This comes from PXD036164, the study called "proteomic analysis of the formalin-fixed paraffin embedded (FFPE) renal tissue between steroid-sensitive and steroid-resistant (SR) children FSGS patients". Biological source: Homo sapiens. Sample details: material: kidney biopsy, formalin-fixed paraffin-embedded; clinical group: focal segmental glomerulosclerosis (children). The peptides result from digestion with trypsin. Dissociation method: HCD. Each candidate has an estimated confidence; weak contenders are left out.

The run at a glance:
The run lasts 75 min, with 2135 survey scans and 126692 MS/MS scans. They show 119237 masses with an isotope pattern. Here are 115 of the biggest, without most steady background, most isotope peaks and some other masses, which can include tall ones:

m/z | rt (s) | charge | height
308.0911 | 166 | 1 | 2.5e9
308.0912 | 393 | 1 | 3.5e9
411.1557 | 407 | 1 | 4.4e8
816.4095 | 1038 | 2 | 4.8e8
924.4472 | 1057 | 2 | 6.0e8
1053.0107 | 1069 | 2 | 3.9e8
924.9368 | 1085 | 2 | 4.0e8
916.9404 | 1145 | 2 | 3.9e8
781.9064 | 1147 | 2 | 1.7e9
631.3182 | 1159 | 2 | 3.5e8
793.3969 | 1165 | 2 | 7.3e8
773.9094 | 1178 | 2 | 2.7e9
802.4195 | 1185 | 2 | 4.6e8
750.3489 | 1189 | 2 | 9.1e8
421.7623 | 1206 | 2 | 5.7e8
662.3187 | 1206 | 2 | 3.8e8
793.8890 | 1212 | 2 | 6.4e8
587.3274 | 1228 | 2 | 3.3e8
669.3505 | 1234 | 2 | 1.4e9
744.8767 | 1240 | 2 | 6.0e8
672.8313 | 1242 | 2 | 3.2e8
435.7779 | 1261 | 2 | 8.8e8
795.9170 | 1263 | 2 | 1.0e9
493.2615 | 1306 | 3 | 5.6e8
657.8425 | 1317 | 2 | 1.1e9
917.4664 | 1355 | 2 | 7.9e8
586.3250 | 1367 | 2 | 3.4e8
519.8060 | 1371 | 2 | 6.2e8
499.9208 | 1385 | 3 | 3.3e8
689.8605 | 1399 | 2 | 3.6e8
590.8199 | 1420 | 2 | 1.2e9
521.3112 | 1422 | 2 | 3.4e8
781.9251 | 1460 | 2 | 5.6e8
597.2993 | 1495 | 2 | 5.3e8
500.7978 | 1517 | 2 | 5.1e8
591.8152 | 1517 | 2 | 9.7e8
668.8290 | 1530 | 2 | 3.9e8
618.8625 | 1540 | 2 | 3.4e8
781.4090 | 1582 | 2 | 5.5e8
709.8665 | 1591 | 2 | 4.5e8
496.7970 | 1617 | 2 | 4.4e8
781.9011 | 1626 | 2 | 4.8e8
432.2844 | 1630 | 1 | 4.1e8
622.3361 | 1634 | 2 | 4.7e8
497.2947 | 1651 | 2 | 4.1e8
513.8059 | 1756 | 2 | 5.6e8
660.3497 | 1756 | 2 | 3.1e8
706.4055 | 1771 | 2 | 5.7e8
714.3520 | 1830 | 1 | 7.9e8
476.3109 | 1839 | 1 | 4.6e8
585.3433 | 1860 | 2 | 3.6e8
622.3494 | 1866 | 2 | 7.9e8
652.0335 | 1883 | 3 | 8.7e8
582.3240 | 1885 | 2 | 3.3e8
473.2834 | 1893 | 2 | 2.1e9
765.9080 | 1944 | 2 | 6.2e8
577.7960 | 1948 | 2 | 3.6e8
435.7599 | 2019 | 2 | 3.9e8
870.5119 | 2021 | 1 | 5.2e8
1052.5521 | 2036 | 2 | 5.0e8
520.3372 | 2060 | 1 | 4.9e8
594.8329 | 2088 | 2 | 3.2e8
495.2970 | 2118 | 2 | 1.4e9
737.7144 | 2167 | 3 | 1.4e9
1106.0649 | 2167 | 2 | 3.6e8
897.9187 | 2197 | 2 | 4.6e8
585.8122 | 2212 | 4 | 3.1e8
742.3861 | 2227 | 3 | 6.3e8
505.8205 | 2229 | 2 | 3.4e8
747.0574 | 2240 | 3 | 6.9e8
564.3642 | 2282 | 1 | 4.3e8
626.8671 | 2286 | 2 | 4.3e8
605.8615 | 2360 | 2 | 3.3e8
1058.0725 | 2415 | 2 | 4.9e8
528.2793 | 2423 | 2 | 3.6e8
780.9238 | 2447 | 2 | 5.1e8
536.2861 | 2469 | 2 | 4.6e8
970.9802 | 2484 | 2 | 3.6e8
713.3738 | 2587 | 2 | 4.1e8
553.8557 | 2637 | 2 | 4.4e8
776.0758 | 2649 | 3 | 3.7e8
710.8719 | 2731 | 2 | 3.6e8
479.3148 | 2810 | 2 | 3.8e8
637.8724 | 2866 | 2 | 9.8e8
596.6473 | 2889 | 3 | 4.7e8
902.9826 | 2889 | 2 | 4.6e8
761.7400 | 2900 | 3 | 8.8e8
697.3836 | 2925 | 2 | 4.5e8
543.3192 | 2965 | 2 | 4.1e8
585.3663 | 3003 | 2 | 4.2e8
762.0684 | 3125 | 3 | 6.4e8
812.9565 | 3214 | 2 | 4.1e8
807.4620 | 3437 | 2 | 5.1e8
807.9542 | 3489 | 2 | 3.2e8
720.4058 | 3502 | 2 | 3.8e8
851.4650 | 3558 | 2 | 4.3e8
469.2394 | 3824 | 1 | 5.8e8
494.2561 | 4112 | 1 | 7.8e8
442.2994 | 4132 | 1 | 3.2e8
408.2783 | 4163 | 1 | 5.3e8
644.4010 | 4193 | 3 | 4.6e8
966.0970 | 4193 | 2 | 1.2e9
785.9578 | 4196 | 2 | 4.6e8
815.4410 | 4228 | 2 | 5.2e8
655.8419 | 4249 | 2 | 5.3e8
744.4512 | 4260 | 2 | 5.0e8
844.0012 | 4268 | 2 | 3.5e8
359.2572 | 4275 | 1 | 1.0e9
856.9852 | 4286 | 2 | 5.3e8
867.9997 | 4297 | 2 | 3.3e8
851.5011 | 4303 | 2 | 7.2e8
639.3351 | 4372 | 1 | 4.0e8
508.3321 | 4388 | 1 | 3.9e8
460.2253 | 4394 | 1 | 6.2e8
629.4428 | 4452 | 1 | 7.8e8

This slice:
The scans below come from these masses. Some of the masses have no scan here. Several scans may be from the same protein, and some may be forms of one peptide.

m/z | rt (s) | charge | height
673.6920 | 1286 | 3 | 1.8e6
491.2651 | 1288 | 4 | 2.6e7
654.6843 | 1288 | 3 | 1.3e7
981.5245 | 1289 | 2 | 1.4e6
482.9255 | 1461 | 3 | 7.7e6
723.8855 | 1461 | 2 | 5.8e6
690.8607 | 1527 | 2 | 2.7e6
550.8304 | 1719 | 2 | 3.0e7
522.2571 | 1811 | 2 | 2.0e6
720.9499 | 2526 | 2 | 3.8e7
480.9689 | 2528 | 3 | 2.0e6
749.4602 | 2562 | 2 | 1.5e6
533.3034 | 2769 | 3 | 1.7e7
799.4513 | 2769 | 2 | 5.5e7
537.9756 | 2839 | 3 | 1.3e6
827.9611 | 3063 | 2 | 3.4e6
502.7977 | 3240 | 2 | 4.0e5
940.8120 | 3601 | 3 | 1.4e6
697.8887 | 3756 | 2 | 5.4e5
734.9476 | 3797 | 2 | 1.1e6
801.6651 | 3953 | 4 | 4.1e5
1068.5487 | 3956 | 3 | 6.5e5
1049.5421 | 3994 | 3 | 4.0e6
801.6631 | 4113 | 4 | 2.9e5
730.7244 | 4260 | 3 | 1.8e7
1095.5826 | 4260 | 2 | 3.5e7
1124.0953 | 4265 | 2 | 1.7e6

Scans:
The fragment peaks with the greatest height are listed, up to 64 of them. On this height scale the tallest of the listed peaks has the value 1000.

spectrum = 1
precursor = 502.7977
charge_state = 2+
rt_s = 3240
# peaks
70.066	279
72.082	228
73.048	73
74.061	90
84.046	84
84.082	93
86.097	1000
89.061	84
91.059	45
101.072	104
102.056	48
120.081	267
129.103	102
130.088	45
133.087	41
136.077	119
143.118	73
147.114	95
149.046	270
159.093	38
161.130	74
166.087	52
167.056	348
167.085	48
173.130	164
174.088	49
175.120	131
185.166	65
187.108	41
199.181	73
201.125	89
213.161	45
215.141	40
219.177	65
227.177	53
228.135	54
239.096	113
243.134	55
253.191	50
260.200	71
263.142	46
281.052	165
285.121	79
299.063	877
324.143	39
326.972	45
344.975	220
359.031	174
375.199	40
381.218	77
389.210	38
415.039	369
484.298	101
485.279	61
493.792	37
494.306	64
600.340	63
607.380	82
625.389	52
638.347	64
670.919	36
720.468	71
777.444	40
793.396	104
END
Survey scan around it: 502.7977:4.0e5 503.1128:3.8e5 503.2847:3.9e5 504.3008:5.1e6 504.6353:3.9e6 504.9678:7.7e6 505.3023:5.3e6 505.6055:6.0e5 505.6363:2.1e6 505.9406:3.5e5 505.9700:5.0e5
Interpretation: (+27.99)-QQILLSFK - 65%
From: Annexin A11 (ANXA11, P50995), if the peptide is right
Identified fragments:
84.046  immonium Q-NH3
84.082  immonium K-NH3
86.097  immonium L/I
101.072  immonium Q
120.081  immonium F
129.103  y1-H2O
130.088  y1-NH3
147.114  y1
285.121  b2
381.218  y3
493.792  precursor-H2O++
494.306  y4
607.380  y5
720.468  y6

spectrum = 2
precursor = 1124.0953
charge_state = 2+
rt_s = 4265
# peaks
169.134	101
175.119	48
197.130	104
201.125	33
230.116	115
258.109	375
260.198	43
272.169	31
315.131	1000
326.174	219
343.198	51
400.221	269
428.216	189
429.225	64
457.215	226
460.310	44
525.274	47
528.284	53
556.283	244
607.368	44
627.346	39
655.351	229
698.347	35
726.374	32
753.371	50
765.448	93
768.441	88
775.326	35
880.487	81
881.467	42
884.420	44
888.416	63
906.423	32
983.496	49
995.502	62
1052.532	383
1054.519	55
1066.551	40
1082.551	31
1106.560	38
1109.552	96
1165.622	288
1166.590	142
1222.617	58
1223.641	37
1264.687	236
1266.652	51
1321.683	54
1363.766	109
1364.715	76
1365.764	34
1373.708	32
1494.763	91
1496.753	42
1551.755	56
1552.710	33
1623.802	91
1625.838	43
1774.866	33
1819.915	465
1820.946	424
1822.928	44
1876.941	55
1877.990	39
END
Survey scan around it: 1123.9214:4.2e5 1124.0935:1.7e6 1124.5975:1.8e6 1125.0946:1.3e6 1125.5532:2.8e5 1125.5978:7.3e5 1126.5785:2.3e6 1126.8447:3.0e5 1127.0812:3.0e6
Interpretation: (+57.02)-AEGIPVEMVVIGDDSAFTVLK - 75%
From: Triokinase/FMN cyclase (TKFC, Q3LXA3), if the peptide is right
Identified fragments:
169.134  int(PV-CO)
197.130  int(PV)
201.125  int(TV)
230.116  a2
258.109  b2
260.198  y2
315.131  b3
326.174  int(PVE)
400.221  a4
428.216  b4
457.215  int(PVEM)
460.310  y4
525.274  b5
556.283  int(PVEMV)
655.351  int(PVEMVV)
753.371  b7
765.448  y7
880.487  y8
884.420  b8
983.496  b9
995.502  y9
1052.532  y10
1082.551  b10
1165.622  y11
1264.687  y12
1363.766  y13
1494.763  y14
1551.755  b15-H2O
1623.802  y15
1819.915  y17

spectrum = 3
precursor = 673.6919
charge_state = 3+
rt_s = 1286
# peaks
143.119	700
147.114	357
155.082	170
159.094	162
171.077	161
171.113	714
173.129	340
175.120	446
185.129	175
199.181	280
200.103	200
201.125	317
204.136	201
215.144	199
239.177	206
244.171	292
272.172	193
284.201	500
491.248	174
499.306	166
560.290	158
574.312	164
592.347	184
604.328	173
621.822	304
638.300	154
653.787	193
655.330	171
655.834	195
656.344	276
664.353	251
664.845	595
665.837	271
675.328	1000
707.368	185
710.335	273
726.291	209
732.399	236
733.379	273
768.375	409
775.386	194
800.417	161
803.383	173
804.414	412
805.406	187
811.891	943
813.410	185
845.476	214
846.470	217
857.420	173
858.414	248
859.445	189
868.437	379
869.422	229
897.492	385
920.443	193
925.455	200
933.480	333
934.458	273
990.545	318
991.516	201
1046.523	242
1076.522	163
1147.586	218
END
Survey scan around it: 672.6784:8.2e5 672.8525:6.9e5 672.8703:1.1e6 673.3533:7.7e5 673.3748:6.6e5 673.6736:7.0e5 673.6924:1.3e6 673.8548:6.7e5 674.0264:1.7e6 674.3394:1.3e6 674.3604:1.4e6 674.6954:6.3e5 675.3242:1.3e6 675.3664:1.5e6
Interpretation: VALLSGGGSGH(+57.02)EPAHAGFIGK - 30%
From: Triokinase/FMN cyclase (TKFC, Q3LXA3), if the peptide is right
Identified fragments:
143.119  a2
147.114  y1
171.113  b2
204.136  y2
284.201  b3
592.347  y6
768.375  y16++
803.383  y17-NH3++
811.891  y17++
868.437  y18++
897.492  y9

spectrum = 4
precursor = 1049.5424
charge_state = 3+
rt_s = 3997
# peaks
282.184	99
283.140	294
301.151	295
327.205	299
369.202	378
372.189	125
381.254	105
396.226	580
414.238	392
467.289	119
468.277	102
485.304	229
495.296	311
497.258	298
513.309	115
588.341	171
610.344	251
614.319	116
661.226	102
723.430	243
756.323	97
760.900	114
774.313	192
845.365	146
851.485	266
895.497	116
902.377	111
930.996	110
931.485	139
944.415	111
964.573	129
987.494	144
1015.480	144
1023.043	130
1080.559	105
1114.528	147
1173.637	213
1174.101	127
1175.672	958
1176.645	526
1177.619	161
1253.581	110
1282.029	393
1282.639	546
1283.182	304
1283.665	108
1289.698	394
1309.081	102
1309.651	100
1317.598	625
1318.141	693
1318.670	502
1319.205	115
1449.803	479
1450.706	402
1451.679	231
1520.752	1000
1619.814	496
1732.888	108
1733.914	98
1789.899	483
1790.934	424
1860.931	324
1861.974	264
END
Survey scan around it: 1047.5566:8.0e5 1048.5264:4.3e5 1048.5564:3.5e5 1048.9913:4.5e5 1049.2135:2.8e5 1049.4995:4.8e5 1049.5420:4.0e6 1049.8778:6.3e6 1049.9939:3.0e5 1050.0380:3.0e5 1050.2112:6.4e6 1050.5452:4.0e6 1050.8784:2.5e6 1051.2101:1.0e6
Interpretation: LVNSVAGC(+57.02)ADDALAGLVAC(+57.02)NPNLQLLQGHR - 99%
From: Triokinase/FMN cyclase (TKFC, Q3LXA3)
Identified fragments:
283.140  int(VNS-H2O)
301.151  int(VNS)
327.205  b3
369.202  y3
372.189  int(NSVA)
396.226  b4-H2O
414.238  b4
495.296  b5-H2O
497.258  y4
513.309  b5
588.341  y10++
610.344  y5
723.430  y6
760.900  y13++
851.485  y7
930.996  y17++
964.573  y8
1023.043  y19++
1080.559  y20++
1175.672  y10
1289.698  y11
1520.752  y13
1619.814  y14

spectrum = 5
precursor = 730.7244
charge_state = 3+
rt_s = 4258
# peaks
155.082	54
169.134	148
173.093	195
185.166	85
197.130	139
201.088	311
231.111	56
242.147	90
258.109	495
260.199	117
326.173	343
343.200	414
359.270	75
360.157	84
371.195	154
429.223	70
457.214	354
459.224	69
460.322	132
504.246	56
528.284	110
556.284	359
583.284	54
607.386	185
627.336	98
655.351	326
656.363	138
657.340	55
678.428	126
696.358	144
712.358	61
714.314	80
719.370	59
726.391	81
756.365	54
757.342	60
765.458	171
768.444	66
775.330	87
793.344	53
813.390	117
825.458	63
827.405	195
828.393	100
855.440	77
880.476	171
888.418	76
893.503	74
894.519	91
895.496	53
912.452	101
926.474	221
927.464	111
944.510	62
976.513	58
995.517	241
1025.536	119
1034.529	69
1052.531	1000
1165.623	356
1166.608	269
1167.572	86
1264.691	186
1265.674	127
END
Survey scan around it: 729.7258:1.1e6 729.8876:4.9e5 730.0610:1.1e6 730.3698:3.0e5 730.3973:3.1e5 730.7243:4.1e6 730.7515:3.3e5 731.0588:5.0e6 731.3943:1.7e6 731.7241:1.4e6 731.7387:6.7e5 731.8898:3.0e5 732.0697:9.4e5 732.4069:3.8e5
Interpretation: AEGIPVEMVVIGDDSAFTVLK - 99%
From: Triokinase/FMN cyclase (TKFC, Q3LXA3)
Identified fragments:
169.134  int(PV-CO)
173.093  a2
197.130  int(PV)
201.088  b2
258.109  b3
260.199  y2
326.173  int(PVE)
343.200  a4
359.270  y3
371.195  b4
457.214  int(PVEM)
460.322  y4
556.284  int(PVEMV)
607.386  y5
655.351  int(PVEMVV)
678.428  y6
696.358  b7
765.458  y7
827.405  b8
880.476  y8
926.474  b9
995.517  y9
1025.536  b10
1034.529  y10-H2O
1052.531  y10
1165.623  y11
1264.691  y12

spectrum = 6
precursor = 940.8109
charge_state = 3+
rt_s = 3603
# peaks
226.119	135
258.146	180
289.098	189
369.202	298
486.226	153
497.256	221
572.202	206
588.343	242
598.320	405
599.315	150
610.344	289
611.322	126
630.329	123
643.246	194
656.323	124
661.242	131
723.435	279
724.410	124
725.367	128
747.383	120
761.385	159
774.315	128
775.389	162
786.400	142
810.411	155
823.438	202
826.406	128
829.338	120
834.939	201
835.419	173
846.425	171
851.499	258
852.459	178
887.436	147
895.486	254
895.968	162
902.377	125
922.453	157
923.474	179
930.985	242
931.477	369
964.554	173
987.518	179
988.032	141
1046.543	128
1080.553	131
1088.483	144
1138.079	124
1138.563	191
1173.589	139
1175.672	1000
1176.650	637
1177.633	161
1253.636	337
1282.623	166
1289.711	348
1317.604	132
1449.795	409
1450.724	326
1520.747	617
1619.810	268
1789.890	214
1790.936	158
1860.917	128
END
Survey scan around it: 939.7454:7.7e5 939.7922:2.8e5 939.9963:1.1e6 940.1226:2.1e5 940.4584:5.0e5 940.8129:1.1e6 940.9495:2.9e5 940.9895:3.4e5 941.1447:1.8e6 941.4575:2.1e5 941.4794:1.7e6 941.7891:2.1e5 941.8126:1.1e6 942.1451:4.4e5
Against scan 4, this peptide measures about 326.19 Da lighter. Recurring here: scan 4's y7, y8, y10, y10++, y11, y13, y17++ and y20++.
Interpretation: SVAGC(+57.02)ADDALAGLVAC(+57.02)NPNLQLLQGHR - 99%
From: Triokinase/FMN cyclase (TKFC, Q3LXA3)
Identified fragments:
258.146  b3
289.098  int(AGC(+57.02))
369.202  y3
497.256  y4
588.343  y10++
610.344  y5
643.246  b7-H2O
723.435  y6
725.367  y12++
810.411  y14++
851.499  y7
895.486  y16++
930.985  y17++
964.554  y8
1080.553  y20++
1088.483  b12
1138.079  y21++
1173.589  y22++
1175.672  y10
1253.636  y23++
1282.623  b14-H2O
1289.711  y11
1520.747  y13

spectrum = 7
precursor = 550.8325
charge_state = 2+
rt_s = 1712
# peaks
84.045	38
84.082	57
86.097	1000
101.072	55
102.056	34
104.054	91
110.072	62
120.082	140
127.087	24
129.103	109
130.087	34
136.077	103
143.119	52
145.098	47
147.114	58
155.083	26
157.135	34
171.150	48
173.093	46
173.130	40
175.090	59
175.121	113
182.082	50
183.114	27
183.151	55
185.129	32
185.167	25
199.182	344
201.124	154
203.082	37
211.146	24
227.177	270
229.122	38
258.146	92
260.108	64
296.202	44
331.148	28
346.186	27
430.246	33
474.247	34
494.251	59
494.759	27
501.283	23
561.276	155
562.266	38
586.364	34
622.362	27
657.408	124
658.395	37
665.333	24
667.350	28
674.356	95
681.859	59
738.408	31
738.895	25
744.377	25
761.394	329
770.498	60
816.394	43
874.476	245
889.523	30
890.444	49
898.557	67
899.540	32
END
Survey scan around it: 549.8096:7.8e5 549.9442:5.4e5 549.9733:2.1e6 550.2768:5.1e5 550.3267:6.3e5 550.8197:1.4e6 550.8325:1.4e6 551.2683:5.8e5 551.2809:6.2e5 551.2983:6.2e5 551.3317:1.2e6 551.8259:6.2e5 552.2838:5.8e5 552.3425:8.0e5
Interpretation: LLISLSQGNR - 99%
From: Annexin A11 (ANXA11, P50995)
Identified fragments:
84.045  immonium Q-NH3
86.097  immonium L/I
101.072  immonium Q
173.130  int(IS-CO)
175.121  y1
183.114  int(IS-H2O)
199.182  a2
201.124  int(IS)
227.177  b2
346.186  y3
474.247  y4
561.276  y5
674.356  y6
744.377  y7-NH3
761.394  y7
874.476  y8

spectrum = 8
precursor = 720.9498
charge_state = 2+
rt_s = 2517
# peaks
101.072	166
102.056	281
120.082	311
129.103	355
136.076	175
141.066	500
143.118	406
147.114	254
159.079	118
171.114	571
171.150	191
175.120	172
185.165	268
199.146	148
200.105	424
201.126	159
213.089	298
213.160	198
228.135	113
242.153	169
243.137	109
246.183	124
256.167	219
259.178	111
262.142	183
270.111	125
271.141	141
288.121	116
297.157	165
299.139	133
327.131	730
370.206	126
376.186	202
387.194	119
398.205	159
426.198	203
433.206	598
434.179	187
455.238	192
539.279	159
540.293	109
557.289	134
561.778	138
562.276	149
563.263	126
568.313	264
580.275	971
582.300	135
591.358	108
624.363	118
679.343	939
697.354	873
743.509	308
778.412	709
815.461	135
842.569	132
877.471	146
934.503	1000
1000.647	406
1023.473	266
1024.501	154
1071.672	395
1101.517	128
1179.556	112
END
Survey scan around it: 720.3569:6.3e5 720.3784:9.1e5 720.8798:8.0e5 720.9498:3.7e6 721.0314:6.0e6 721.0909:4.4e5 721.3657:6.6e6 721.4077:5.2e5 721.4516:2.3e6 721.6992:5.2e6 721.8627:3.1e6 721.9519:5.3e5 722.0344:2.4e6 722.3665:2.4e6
Interpretation: AVAQAGTVGTLLIVK - 99%
From: Triokinase/FMN cyclase (TKFC, Q3LXA3)
Identified fragments:
101.072  immonium Q
129.103  y1-H2O
143.118  a2
147.114  y1
171.114  b2
242.153  b3
246.183  y2
370.206  b4
743.509  y7
842.569  y8
1000.647  y10
1071.672  y11

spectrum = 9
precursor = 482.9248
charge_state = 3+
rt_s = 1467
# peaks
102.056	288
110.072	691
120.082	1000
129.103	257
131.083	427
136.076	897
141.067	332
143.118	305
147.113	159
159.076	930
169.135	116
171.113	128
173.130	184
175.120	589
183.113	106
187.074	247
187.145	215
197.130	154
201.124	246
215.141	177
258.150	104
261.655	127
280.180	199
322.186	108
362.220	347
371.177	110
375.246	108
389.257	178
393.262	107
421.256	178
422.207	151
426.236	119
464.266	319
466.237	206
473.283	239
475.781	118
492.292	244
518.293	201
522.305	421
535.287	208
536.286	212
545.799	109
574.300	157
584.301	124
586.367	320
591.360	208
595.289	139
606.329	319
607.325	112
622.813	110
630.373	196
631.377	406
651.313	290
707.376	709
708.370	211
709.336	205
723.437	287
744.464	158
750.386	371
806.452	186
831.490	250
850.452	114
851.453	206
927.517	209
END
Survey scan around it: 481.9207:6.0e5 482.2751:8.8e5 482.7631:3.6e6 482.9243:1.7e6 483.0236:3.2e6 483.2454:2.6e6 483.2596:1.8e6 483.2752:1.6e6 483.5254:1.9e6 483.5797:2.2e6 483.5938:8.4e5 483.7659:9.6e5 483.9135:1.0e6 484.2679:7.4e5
Interpretation: AHLVAVFNEYQR - 99%
From: Annexin A11 (ANXA11, P50995)
Identified fragments:
102.056  immonium E
110.072  immonium H
120.082  immonium F
136.076  immonium Y
175.120  y1
322.186  b3
393.262  a4
421.256  b4
466.237  y3
492.292  b5
591.360  b6
595.289  y4
709.336  y5

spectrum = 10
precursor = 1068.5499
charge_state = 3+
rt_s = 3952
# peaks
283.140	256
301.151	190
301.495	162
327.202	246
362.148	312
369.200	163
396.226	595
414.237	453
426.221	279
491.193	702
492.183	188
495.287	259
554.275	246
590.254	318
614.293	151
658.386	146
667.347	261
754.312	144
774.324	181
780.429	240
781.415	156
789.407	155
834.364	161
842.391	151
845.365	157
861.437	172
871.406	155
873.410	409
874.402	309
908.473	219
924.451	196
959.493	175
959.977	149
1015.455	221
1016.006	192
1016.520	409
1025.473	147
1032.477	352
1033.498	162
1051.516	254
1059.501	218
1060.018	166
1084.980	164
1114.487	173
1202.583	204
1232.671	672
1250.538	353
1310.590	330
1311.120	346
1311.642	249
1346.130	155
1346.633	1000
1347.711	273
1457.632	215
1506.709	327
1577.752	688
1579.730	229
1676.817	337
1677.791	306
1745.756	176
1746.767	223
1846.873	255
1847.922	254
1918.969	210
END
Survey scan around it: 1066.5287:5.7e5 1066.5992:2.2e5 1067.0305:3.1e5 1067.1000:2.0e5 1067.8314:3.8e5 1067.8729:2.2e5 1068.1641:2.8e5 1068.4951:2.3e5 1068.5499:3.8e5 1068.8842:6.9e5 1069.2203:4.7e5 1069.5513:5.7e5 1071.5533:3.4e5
Interpretation: LVNSVAGC(+57.02)ADDALAGLVAC(+57.02)NPNLQLLQGH(+57.02)R - 40%
From: Triokinase/FMN cyclase (TKFC, Q3LXA3), if the peptide is right
Identified fragments:
283.140  int(VNS-H2O)
301.151  int(VNS)
327.202  b3
369.200  y2
396.226  b4-H2O
414.237  b4
426.221  y3
495.287  b5-H2O
554.275  y4
789.407  y13++
959.493  y17++
1232.671  y10
1506.709  b29-NH3++

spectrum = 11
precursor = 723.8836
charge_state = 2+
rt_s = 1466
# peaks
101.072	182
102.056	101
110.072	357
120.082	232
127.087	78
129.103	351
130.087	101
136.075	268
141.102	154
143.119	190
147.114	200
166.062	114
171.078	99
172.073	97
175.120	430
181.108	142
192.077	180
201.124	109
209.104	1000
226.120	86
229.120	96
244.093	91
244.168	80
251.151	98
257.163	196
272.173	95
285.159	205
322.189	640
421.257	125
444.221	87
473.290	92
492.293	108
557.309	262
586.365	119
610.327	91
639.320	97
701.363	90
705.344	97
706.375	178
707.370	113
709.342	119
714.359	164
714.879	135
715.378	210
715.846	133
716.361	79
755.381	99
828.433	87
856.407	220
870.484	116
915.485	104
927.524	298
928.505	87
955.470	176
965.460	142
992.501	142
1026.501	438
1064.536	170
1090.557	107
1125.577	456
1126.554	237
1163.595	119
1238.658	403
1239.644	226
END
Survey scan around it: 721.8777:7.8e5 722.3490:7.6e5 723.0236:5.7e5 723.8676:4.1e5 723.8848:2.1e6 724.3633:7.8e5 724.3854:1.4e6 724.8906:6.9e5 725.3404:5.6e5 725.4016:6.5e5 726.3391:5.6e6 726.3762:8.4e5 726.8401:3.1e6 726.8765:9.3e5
The same neutral mass as scan 9, in a different charge state and at about the same time. Shared peaks include that scan's b3, b4, b5 and y1.
Interpretation: AHLVAVFNEYQR - 99%
From: Annexin A11 (ANXA11, P50995)
Identified fragments:
101.072  immonium Q
102.056  immonium E
110.072  immonium H
120.082  immonium F
136.075  immonium Y
175.120  y1
181.108  a2
209.104  b2
244.093  int(NE)
251.151  int(HL)
322.189  b3
421.257  b4
492.293  b5
714.879  precursor-H2O++
715.378  precursor-NH3++
856.407  y6
955.470  y7
1026.501  y8
1125.577  y9
1126.554  b10-H2O
1238.658  y10

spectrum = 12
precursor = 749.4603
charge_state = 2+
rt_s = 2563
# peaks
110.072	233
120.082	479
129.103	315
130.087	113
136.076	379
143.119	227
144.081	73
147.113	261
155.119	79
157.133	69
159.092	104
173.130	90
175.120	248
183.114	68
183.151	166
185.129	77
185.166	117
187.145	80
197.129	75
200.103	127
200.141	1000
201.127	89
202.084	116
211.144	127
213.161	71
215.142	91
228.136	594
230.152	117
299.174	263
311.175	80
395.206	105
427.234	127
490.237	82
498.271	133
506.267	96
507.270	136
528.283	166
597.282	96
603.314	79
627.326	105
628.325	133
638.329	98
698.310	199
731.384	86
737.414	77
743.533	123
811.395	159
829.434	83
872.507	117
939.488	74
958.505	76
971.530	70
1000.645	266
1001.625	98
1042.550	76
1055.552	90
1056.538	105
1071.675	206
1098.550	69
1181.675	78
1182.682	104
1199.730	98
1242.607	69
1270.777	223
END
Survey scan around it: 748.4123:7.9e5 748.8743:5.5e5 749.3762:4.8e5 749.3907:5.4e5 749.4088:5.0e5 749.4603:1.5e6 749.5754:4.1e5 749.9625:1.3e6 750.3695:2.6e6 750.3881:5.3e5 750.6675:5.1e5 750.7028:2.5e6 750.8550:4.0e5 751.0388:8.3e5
Interpretation: (+57.02)-AVAQAGTVGTLLIVK - 40%
From: Triokinase/FMN cyclase (TKFC, Q3LXA3), if the peptide is right
Identified fragments:
129.103  y1-H2O
130.087  y1-NH3
147.113  y1
200.141  a2
228.136  b2
299.174  b3
427.234  b4
498.271  b5
638.329  b7-H2O
1000.645  y10
1071.675  y11
1199.730  y12
1270.777  y13

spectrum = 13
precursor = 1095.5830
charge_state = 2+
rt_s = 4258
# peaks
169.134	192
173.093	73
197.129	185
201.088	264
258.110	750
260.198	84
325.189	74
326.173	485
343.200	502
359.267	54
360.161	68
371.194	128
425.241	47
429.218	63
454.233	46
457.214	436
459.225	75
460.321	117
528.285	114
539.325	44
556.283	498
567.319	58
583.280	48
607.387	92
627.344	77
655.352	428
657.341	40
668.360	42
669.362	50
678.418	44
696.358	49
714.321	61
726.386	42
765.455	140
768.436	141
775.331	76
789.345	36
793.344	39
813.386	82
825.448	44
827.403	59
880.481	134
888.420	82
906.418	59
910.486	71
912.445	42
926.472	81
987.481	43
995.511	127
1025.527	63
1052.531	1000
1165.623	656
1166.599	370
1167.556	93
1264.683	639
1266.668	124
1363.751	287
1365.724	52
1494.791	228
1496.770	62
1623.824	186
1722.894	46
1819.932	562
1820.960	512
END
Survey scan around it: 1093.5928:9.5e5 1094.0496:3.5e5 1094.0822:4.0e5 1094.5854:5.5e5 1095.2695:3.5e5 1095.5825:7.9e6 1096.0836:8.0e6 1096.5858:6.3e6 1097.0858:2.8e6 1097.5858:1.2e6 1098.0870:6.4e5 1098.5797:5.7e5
The same neutral mass as scan 5, in a different charge state and at about the same time. Recurring here: that scan's y5, y6, y7, y8, y9, y10, y11 and y12.
Interpretation: AEGIPVEMVVIGDDSAFTVLK - 99%
From: Triokinase/FMN cyclase (TKFC, Q3LXA3)
Identified fragments:
169.134  int(PV-CO)
173.093  a2
197.129  int(PV)
201.088  b2
258.110  b3
260.198  y2
326.173  int(PVE)
343.200  a4
359.267  y3
360.161  int(VEM)
371.194  b4
457.214  int(PVEM)
460.321  y4
539.325  a6
556.283  int(PVEMV)
567.319  b6
607.387  y5
655.352  int(PVEMVV)
668.360  a7
678.418  y6
696.358  b7
765.455  y7
827.403  b8
880.481  y8
910.486  y17++
926.472  b9
995.511  y9
1025.527  b10
1052.531  y10
1165.623  y11
1264.683  y12
1363.751  y13
1494.791  y14
1623.824  y15
1722.894  y16
1819.932  y17

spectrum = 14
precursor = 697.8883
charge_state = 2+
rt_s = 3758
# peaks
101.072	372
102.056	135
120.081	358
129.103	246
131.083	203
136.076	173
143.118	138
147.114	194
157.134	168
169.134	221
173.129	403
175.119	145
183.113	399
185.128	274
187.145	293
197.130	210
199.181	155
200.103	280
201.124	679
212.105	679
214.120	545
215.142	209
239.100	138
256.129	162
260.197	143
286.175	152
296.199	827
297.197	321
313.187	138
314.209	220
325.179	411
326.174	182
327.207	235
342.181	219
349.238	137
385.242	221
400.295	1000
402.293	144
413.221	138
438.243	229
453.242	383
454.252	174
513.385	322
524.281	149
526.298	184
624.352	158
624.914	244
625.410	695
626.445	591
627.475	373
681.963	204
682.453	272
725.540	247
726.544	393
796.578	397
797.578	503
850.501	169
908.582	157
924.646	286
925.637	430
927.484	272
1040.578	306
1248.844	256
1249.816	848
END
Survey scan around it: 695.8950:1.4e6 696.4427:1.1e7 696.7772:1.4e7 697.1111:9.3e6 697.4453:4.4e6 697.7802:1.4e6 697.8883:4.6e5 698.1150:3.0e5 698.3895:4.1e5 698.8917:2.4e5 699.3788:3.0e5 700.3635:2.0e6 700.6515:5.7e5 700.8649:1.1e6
Interpretation: (+57.02)-TPVLFDIYEIK - 25%
From: Annexin A11 (ANXA11, P50995), if the peptide is right
Identified fragments:
102.056  immonium E
120.081  immonium F
129.103  y1-H2O
131.083  a1
136.076  immonium Y
147.114  y1
256.129  b2
260.197  y2
327.207  a3
927.484  y7
1040.578  y8

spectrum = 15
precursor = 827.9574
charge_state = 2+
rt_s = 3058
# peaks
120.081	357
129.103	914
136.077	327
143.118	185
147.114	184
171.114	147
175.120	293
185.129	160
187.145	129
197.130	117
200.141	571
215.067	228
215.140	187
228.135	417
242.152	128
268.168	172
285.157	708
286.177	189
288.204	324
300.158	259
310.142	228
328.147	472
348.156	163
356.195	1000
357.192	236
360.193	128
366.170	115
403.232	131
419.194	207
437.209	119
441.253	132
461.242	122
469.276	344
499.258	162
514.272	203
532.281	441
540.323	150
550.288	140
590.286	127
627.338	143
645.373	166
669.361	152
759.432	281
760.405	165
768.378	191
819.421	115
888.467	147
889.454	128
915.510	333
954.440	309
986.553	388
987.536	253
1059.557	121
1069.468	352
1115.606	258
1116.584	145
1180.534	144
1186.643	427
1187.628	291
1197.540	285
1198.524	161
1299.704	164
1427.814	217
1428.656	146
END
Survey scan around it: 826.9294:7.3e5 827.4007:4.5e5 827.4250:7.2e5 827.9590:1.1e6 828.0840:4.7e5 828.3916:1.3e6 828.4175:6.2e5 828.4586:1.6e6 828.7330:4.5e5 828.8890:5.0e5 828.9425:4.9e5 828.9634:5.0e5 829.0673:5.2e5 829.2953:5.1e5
Interpretation: (+57.02)-VAGALAEAGVGLEEIAK - 40%
From: Triokinase/FMN cyclase (TKFC, Q3LXA3), if the peptide is right
Identified fragments:
129.103  a1
147.114  y1
200.141  a2
228.135  b2
242.152  int(GAL)
285.157  b3
300.158  int(GLE)
356.195  b4
469.276  b5
540.323  b6
669.361  b7
759.432  y7
915.510  y9
986.553  y10
1115.606  y11
1186.643  y12
1299.704  y13

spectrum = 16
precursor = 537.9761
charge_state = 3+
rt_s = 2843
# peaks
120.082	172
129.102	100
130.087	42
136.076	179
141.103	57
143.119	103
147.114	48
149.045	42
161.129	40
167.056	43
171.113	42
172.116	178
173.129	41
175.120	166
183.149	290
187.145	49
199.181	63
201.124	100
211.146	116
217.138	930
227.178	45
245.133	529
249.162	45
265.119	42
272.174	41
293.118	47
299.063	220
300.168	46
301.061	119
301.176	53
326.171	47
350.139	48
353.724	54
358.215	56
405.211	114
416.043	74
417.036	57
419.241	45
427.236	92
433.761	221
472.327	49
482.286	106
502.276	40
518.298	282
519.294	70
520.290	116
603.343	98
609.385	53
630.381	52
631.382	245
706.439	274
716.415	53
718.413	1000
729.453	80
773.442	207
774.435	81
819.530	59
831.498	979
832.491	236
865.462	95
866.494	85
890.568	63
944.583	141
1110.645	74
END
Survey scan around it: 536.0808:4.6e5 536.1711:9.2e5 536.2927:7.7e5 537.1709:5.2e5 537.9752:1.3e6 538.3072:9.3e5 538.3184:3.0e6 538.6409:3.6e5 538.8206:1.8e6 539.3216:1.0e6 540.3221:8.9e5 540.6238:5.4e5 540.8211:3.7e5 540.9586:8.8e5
Interpretation: VAGALAEAGVGLEE(+14.02)IAK - 20%; VAGALAEAGVGLE(+14.02)EIAK - 20%
Same sequence; the site is what is uncertain.
From: Triokinase/FMN cyclase (TKFC, Q3LXA3), if the peptide is right
Identified fragments (first sequence):
129.102  y1-H2O
130.087  y1-NH3
143.119  a2
147.114  y1
171.113  b2
201.124  y2-NH3
603.343  y5
716.415  y6
773.442  y7

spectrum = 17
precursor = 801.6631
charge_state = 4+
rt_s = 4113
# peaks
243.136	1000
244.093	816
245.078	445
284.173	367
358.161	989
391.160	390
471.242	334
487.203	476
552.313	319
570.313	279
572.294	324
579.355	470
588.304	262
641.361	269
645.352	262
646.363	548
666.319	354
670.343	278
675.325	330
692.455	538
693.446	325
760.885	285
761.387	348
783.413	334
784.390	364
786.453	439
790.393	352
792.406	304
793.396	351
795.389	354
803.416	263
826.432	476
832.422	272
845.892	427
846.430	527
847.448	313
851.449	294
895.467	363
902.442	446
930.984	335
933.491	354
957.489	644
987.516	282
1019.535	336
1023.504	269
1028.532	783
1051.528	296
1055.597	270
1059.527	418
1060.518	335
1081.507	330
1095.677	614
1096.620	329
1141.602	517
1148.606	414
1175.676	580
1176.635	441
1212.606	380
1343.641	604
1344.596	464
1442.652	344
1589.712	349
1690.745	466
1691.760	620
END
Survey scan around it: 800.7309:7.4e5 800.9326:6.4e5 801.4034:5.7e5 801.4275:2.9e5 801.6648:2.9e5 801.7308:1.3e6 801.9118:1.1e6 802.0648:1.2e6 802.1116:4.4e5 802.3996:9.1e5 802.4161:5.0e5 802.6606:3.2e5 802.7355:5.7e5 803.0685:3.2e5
Interpretation: unassigned

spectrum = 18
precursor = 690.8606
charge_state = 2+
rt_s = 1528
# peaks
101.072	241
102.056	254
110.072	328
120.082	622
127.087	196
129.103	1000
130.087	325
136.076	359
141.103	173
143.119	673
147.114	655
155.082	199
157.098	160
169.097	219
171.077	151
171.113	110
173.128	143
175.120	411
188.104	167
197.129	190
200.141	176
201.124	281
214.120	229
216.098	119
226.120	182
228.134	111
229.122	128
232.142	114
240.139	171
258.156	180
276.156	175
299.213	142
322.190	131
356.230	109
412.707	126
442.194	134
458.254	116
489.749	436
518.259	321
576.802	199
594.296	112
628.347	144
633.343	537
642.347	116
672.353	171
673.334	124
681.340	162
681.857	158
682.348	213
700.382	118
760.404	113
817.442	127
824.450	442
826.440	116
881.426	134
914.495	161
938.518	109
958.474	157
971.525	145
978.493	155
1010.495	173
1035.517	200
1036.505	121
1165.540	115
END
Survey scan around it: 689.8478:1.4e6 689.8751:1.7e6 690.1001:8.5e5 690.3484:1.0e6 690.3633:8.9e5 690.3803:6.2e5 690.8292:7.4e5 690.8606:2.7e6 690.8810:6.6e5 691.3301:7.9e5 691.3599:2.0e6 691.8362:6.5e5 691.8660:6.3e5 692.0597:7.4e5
Interpretation: DLK(+14.02)SELSGNFEK - 90%
From: Annexin A11 (ANXA11, P50995)
Identified fragments:
102.056  immonium E
120.082  immonium F
129.103  y1-H2O
130.087  y1-NH3
147.114  y1
201.124  a2
229.122  b2
276.156  y2
458.254  b4
576.802  y10++
594.296  y5
633.343  y11++
681.857  precursor-H2O++
682.348  precursor-NH3++
700.382  b6
826.440  b8-H2O
958.474  b9
1010.495  y9

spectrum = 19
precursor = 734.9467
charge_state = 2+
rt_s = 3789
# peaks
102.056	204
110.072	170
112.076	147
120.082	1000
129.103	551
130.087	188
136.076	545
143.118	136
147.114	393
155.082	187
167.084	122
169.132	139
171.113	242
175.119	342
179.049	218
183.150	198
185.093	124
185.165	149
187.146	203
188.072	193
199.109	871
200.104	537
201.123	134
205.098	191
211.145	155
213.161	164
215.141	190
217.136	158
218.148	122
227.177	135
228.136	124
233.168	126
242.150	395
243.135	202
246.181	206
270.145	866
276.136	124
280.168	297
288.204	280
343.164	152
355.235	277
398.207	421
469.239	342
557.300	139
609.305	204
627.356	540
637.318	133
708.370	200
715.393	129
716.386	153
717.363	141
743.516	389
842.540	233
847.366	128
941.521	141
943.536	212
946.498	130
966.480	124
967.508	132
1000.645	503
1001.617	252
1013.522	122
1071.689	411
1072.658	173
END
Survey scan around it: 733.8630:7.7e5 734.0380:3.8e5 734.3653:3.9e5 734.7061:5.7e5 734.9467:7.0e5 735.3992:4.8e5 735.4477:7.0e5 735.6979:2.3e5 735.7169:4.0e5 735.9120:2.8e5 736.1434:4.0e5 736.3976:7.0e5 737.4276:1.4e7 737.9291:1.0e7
Compared with scan 8, the neutral mass is about 27.99 Da heavier. Shared peaks include scan 8's y1, y2, y7, y10 and y11. Moved by the same mass: that scan's b2 to 199.109, b3 to 270.145, b4 to 398.207.
Interpretation: (+27.99)-AVAQAGTVGTLLIVK - 85%
From: Triokinase/FMN cyclase (TKFC, Q3LXA3)
Identified fragments:
129.103  y1-H2O
130.087  y1-NH3
147.114  y1
171.113  a2
199.109  b2
242.150  a3
246.181  y2
270.145  b3
398.207  b4
469.239  b5
609.305  b7-H2O
708.370  b8-H2O
743.516  y7
1000.645  y10
1071.689  y11

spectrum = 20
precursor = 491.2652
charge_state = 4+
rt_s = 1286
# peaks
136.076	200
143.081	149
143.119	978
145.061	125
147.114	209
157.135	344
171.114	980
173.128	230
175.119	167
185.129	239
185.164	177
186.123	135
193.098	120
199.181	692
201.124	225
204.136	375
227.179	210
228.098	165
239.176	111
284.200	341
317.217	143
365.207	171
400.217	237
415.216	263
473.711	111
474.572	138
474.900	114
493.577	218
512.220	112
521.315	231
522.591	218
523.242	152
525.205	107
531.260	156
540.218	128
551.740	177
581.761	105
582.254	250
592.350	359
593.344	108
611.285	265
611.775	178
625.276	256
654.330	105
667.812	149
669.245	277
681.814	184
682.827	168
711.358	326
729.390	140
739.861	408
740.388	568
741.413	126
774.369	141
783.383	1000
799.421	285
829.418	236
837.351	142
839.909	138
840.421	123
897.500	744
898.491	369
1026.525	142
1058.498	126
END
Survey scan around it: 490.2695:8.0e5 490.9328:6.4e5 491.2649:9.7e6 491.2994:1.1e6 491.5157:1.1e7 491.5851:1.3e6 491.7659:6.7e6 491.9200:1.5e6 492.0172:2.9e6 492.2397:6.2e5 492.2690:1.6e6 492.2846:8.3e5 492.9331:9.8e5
Interpretation: VALLSGGGSGHEPAHAGFIGK - 99%
From: Triokinase/FMN cyclase (TKFC, Q3LXA3)
Identified fragments:
143.119  a2
145.061  int(SG)
147.114  y1
157.135  int(AL-CO)
171.114  b2
173.128  int(LS-CO)
185.129  int(AL)
186.123  y2-H2O
199.181  int(LL-CO)
201.124  int(LS)
204.136  y2
227.179  int(LL)
284.200  b3
317.217  y3
365.207  y7++
474.572  y15+++
493.577  y16+++
521.315  y5
522.591  y17+++
592.350  y6
654.330  y13++
682.827  y14++
711.358  y15++
729.390  y7
739.861  y16++
774.369  y17-H2O++
783.383  y17++
799.421  b10
839.909  y18++
897.500  y9
1026.525  y10

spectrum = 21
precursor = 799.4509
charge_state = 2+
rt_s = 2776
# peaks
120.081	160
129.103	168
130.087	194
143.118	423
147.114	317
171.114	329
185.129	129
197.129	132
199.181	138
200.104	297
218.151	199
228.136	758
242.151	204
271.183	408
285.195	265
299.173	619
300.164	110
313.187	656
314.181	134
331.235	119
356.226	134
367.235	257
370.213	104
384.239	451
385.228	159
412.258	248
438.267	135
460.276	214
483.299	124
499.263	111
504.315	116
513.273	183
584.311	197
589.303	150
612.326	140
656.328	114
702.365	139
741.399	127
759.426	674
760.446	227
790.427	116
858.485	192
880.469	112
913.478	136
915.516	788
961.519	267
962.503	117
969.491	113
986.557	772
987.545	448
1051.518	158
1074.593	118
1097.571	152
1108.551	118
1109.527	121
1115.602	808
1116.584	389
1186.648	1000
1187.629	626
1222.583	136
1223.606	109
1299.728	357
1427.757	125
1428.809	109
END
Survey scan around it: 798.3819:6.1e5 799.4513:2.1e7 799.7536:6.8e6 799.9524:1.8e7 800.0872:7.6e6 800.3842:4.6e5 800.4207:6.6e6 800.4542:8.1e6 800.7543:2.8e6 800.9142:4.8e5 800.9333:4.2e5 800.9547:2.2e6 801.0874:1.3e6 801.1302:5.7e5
Interpretation: VAGALAEAGVGLEEIAK - 99%
From: Triokinase/FMN cyclase (TKFC, Q3LXA3)
Identified fragments:
129.103  y1-H2O
130.087  y1-NH3
143.118  a2
147.114  y1
171.114  b2
185.129  int(AL)
200.104  int(AGA)
218.151  y2
228.136  b3
242.151  int(GAL)
299.173  b4
313.187  int(AGAL)
331.235  y3
412.258  b5
460.276  y4
483.299  b6
612.326  b7
741.399  y16-NH3++
759.426  y7
790.427  precursor-H2O++
858.485  y8
915.516  y9
986.557  y10
1097.571  y11-H2O
1115.602  y11
1186.648  y12
1299.728  y13
1427.757  y15

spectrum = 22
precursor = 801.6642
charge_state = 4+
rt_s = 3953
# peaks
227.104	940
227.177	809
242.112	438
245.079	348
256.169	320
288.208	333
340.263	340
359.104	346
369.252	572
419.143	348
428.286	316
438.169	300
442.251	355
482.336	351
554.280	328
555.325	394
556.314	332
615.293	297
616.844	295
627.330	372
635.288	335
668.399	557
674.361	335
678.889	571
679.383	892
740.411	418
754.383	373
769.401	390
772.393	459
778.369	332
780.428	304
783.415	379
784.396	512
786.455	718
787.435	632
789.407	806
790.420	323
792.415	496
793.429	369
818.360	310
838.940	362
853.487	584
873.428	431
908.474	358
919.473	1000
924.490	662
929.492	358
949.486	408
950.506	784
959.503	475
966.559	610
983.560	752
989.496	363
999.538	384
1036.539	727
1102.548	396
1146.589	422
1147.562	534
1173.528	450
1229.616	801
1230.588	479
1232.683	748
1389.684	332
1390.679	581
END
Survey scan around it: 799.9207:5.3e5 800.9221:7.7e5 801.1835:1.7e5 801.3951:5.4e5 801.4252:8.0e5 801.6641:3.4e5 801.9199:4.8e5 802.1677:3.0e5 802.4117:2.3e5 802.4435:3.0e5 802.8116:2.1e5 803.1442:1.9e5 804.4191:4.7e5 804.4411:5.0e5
Interpretation: LVNSVAGC(+57.02)ADDALAGLVAC(+57.02)NPNLQLLQGH(+57.02)R - 35%
From: Triokinase/FMN cyclase (TKFC, Q3LXA3), if the peptide is right
Identified fragments:
554.280  y4
616.844  y10++
789.407  y13++
838.940  y14++
959.503  y17++
1173.528  b12
1232.683  y10

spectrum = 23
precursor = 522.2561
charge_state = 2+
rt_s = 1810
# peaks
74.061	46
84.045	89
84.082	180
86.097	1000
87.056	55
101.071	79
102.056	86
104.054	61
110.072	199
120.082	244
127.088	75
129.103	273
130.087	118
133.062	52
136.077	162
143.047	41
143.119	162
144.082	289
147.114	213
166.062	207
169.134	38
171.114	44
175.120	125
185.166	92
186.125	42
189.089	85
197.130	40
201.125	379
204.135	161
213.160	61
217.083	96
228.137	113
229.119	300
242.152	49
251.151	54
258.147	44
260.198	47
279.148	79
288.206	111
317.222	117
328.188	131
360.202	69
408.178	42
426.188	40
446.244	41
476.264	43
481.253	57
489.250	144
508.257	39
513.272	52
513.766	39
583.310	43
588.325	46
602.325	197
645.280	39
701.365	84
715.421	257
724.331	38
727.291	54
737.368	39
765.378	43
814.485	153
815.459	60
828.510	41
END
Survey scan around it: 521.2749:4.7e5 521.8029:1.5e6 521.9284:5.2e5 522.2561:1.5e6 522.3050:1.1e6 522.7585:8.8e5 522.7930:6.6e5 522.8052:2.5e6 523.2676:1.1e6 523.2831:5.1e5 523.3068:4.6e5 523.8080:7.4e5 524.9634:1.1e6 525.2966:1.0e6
Interpretation: (+27.99)-HLM(+15.99)WDLGK - 90%
From: Succinate dehydrogenase cytochrome b560 subunit, mitochondrial (SDHC, Q99643)
Identified fragments:
84.082  immonium K-NH3
86.097  immonium L/I
104.054  immonium M
110.072  immonium H
129.103  y1-H2O
130.087  y1-NH3
147.114  y1
166.062  b1
186.125  y2-H2O
204.135  y2
251.151  a2
279.148  b2
317.222  y3
408.178  b3-H2O
426.188  b3
701.365  y6-CH4SO
727.291  b5

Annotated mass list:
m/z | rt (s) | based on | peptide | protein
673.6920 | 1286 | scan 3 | VALLSGGGSGH(+57.02)EPAHAGFIGK (only a guess) | TKFC, if the peptide is right
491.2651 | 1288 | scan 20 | VALLSGGGSGHEPAHAGFIGK | TKFC
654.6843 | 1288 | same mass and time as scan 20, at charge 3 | VALLSGGGSGHEPAHAGFIGK | TKFC
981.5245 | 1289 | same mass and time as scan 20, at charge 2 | VALLSGGGSGHEPAHAGFIGK | TKFC
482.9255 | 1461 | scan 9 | AHLVAVFNEYQR | ANXA11
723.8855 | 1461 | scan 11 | AHLVAVFNEYQR | ANXA11
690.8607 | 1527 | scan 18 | DLK(+14.02)SELSGNFEK | ANXA11
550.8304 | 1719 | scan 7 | LLISLSQGNR | ANXA11
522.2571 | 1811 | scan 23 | (+27.99)-HLM(+15.99)WDLGK | SDHC
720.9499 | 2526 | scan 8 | AVAQAGTVGTLLIVK | TKFC
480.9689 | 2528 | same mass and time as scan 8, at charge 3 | AVAQAGTVGTLLIVK | TKFC
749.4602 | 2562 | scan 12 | (+57.02)-AVAQAGTVGTLLIVK (only a guess) | TKFC, if the peptide is right
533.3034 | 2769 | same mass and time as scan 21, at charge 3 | VAGALAEAGVGLEEIAK | TKFC
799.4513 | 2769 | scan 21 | VAGALAEAGVGLEEIAK | TKFC
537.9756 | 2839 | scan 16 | VAGALAEAGVGLEE(+14.02)IAK (only a guess) | TKFC, if the peptide is right
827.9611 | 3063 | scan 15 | (+57.02)-VAGALAEAGVGLEEIAK (only a guess) | TKFC, if the peptide is right
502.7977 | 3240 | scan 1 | (+27.99)-QQILLSFK (uncertain) | ANXA11, if the peptide is right
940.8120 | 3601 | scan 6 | SVAGC(+57.02)ADDALAGLVAC(+57.02)NPNLQLLQGHR | TKFC
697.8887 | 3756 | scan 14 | (+57.02)-TPVLFDIYEIK (only a guess) | ANXA11, if the peptide is right
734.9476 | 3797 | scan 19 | (+27.99)-AVAQAGTVGTLLIVK | TKFC
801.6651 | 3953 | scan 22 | LVNSVAGC(+57.02)ADDALAGLVAC(+57.02)NPNLQLLQGH(+57.02)R (only a guess) | TKFC, if the peptide is right
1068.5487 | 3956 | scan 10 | LVNSVAGC(+57.02)ADDALAGLVAC(+57.02)NPNLQLLQGH(+57.02)R (only a guess) | TKFC, if the peptide is right
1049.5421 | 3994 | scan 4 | LVNSVAGC(+57.02)ADDALAGLVAC(+57.02)NPNLQLLQGHR | TKFC
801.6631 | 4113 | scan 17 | not assigned | -
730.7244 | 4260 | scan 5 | AEGIPVEMVVIGDDSAFTVLK | TKFC
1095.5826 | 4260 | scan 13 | AEGIPVEMVVIGDDSAFTVLK | TKFC
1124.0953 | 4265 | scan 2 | (+57.02)-AEGIPVEMVVIGDDSAFTVLK (uncertain) | TKFC, if the peptide is right

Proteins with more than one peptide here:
- Scans 4, 5, 6, 8, 13, 19, 20 and 21: 6 peptides of Triokinase/FMN cyclase (TKFC, Q3LXA3). These scans cover residues 6-35, 49-69, 95-109, 127-147 and 163-179 of its 575 residues. Scans 2, 3, 10, 12, 15, 16 and 22 may belong here too.
- Scans 7, 9, 11 and 18: 3 peptides of Annexin A11 (ANXA11, P50995). These scans cover residues 253-264, 337-346 and 389-400 of its 505 residues. Scans 1 and 14 may belong here too.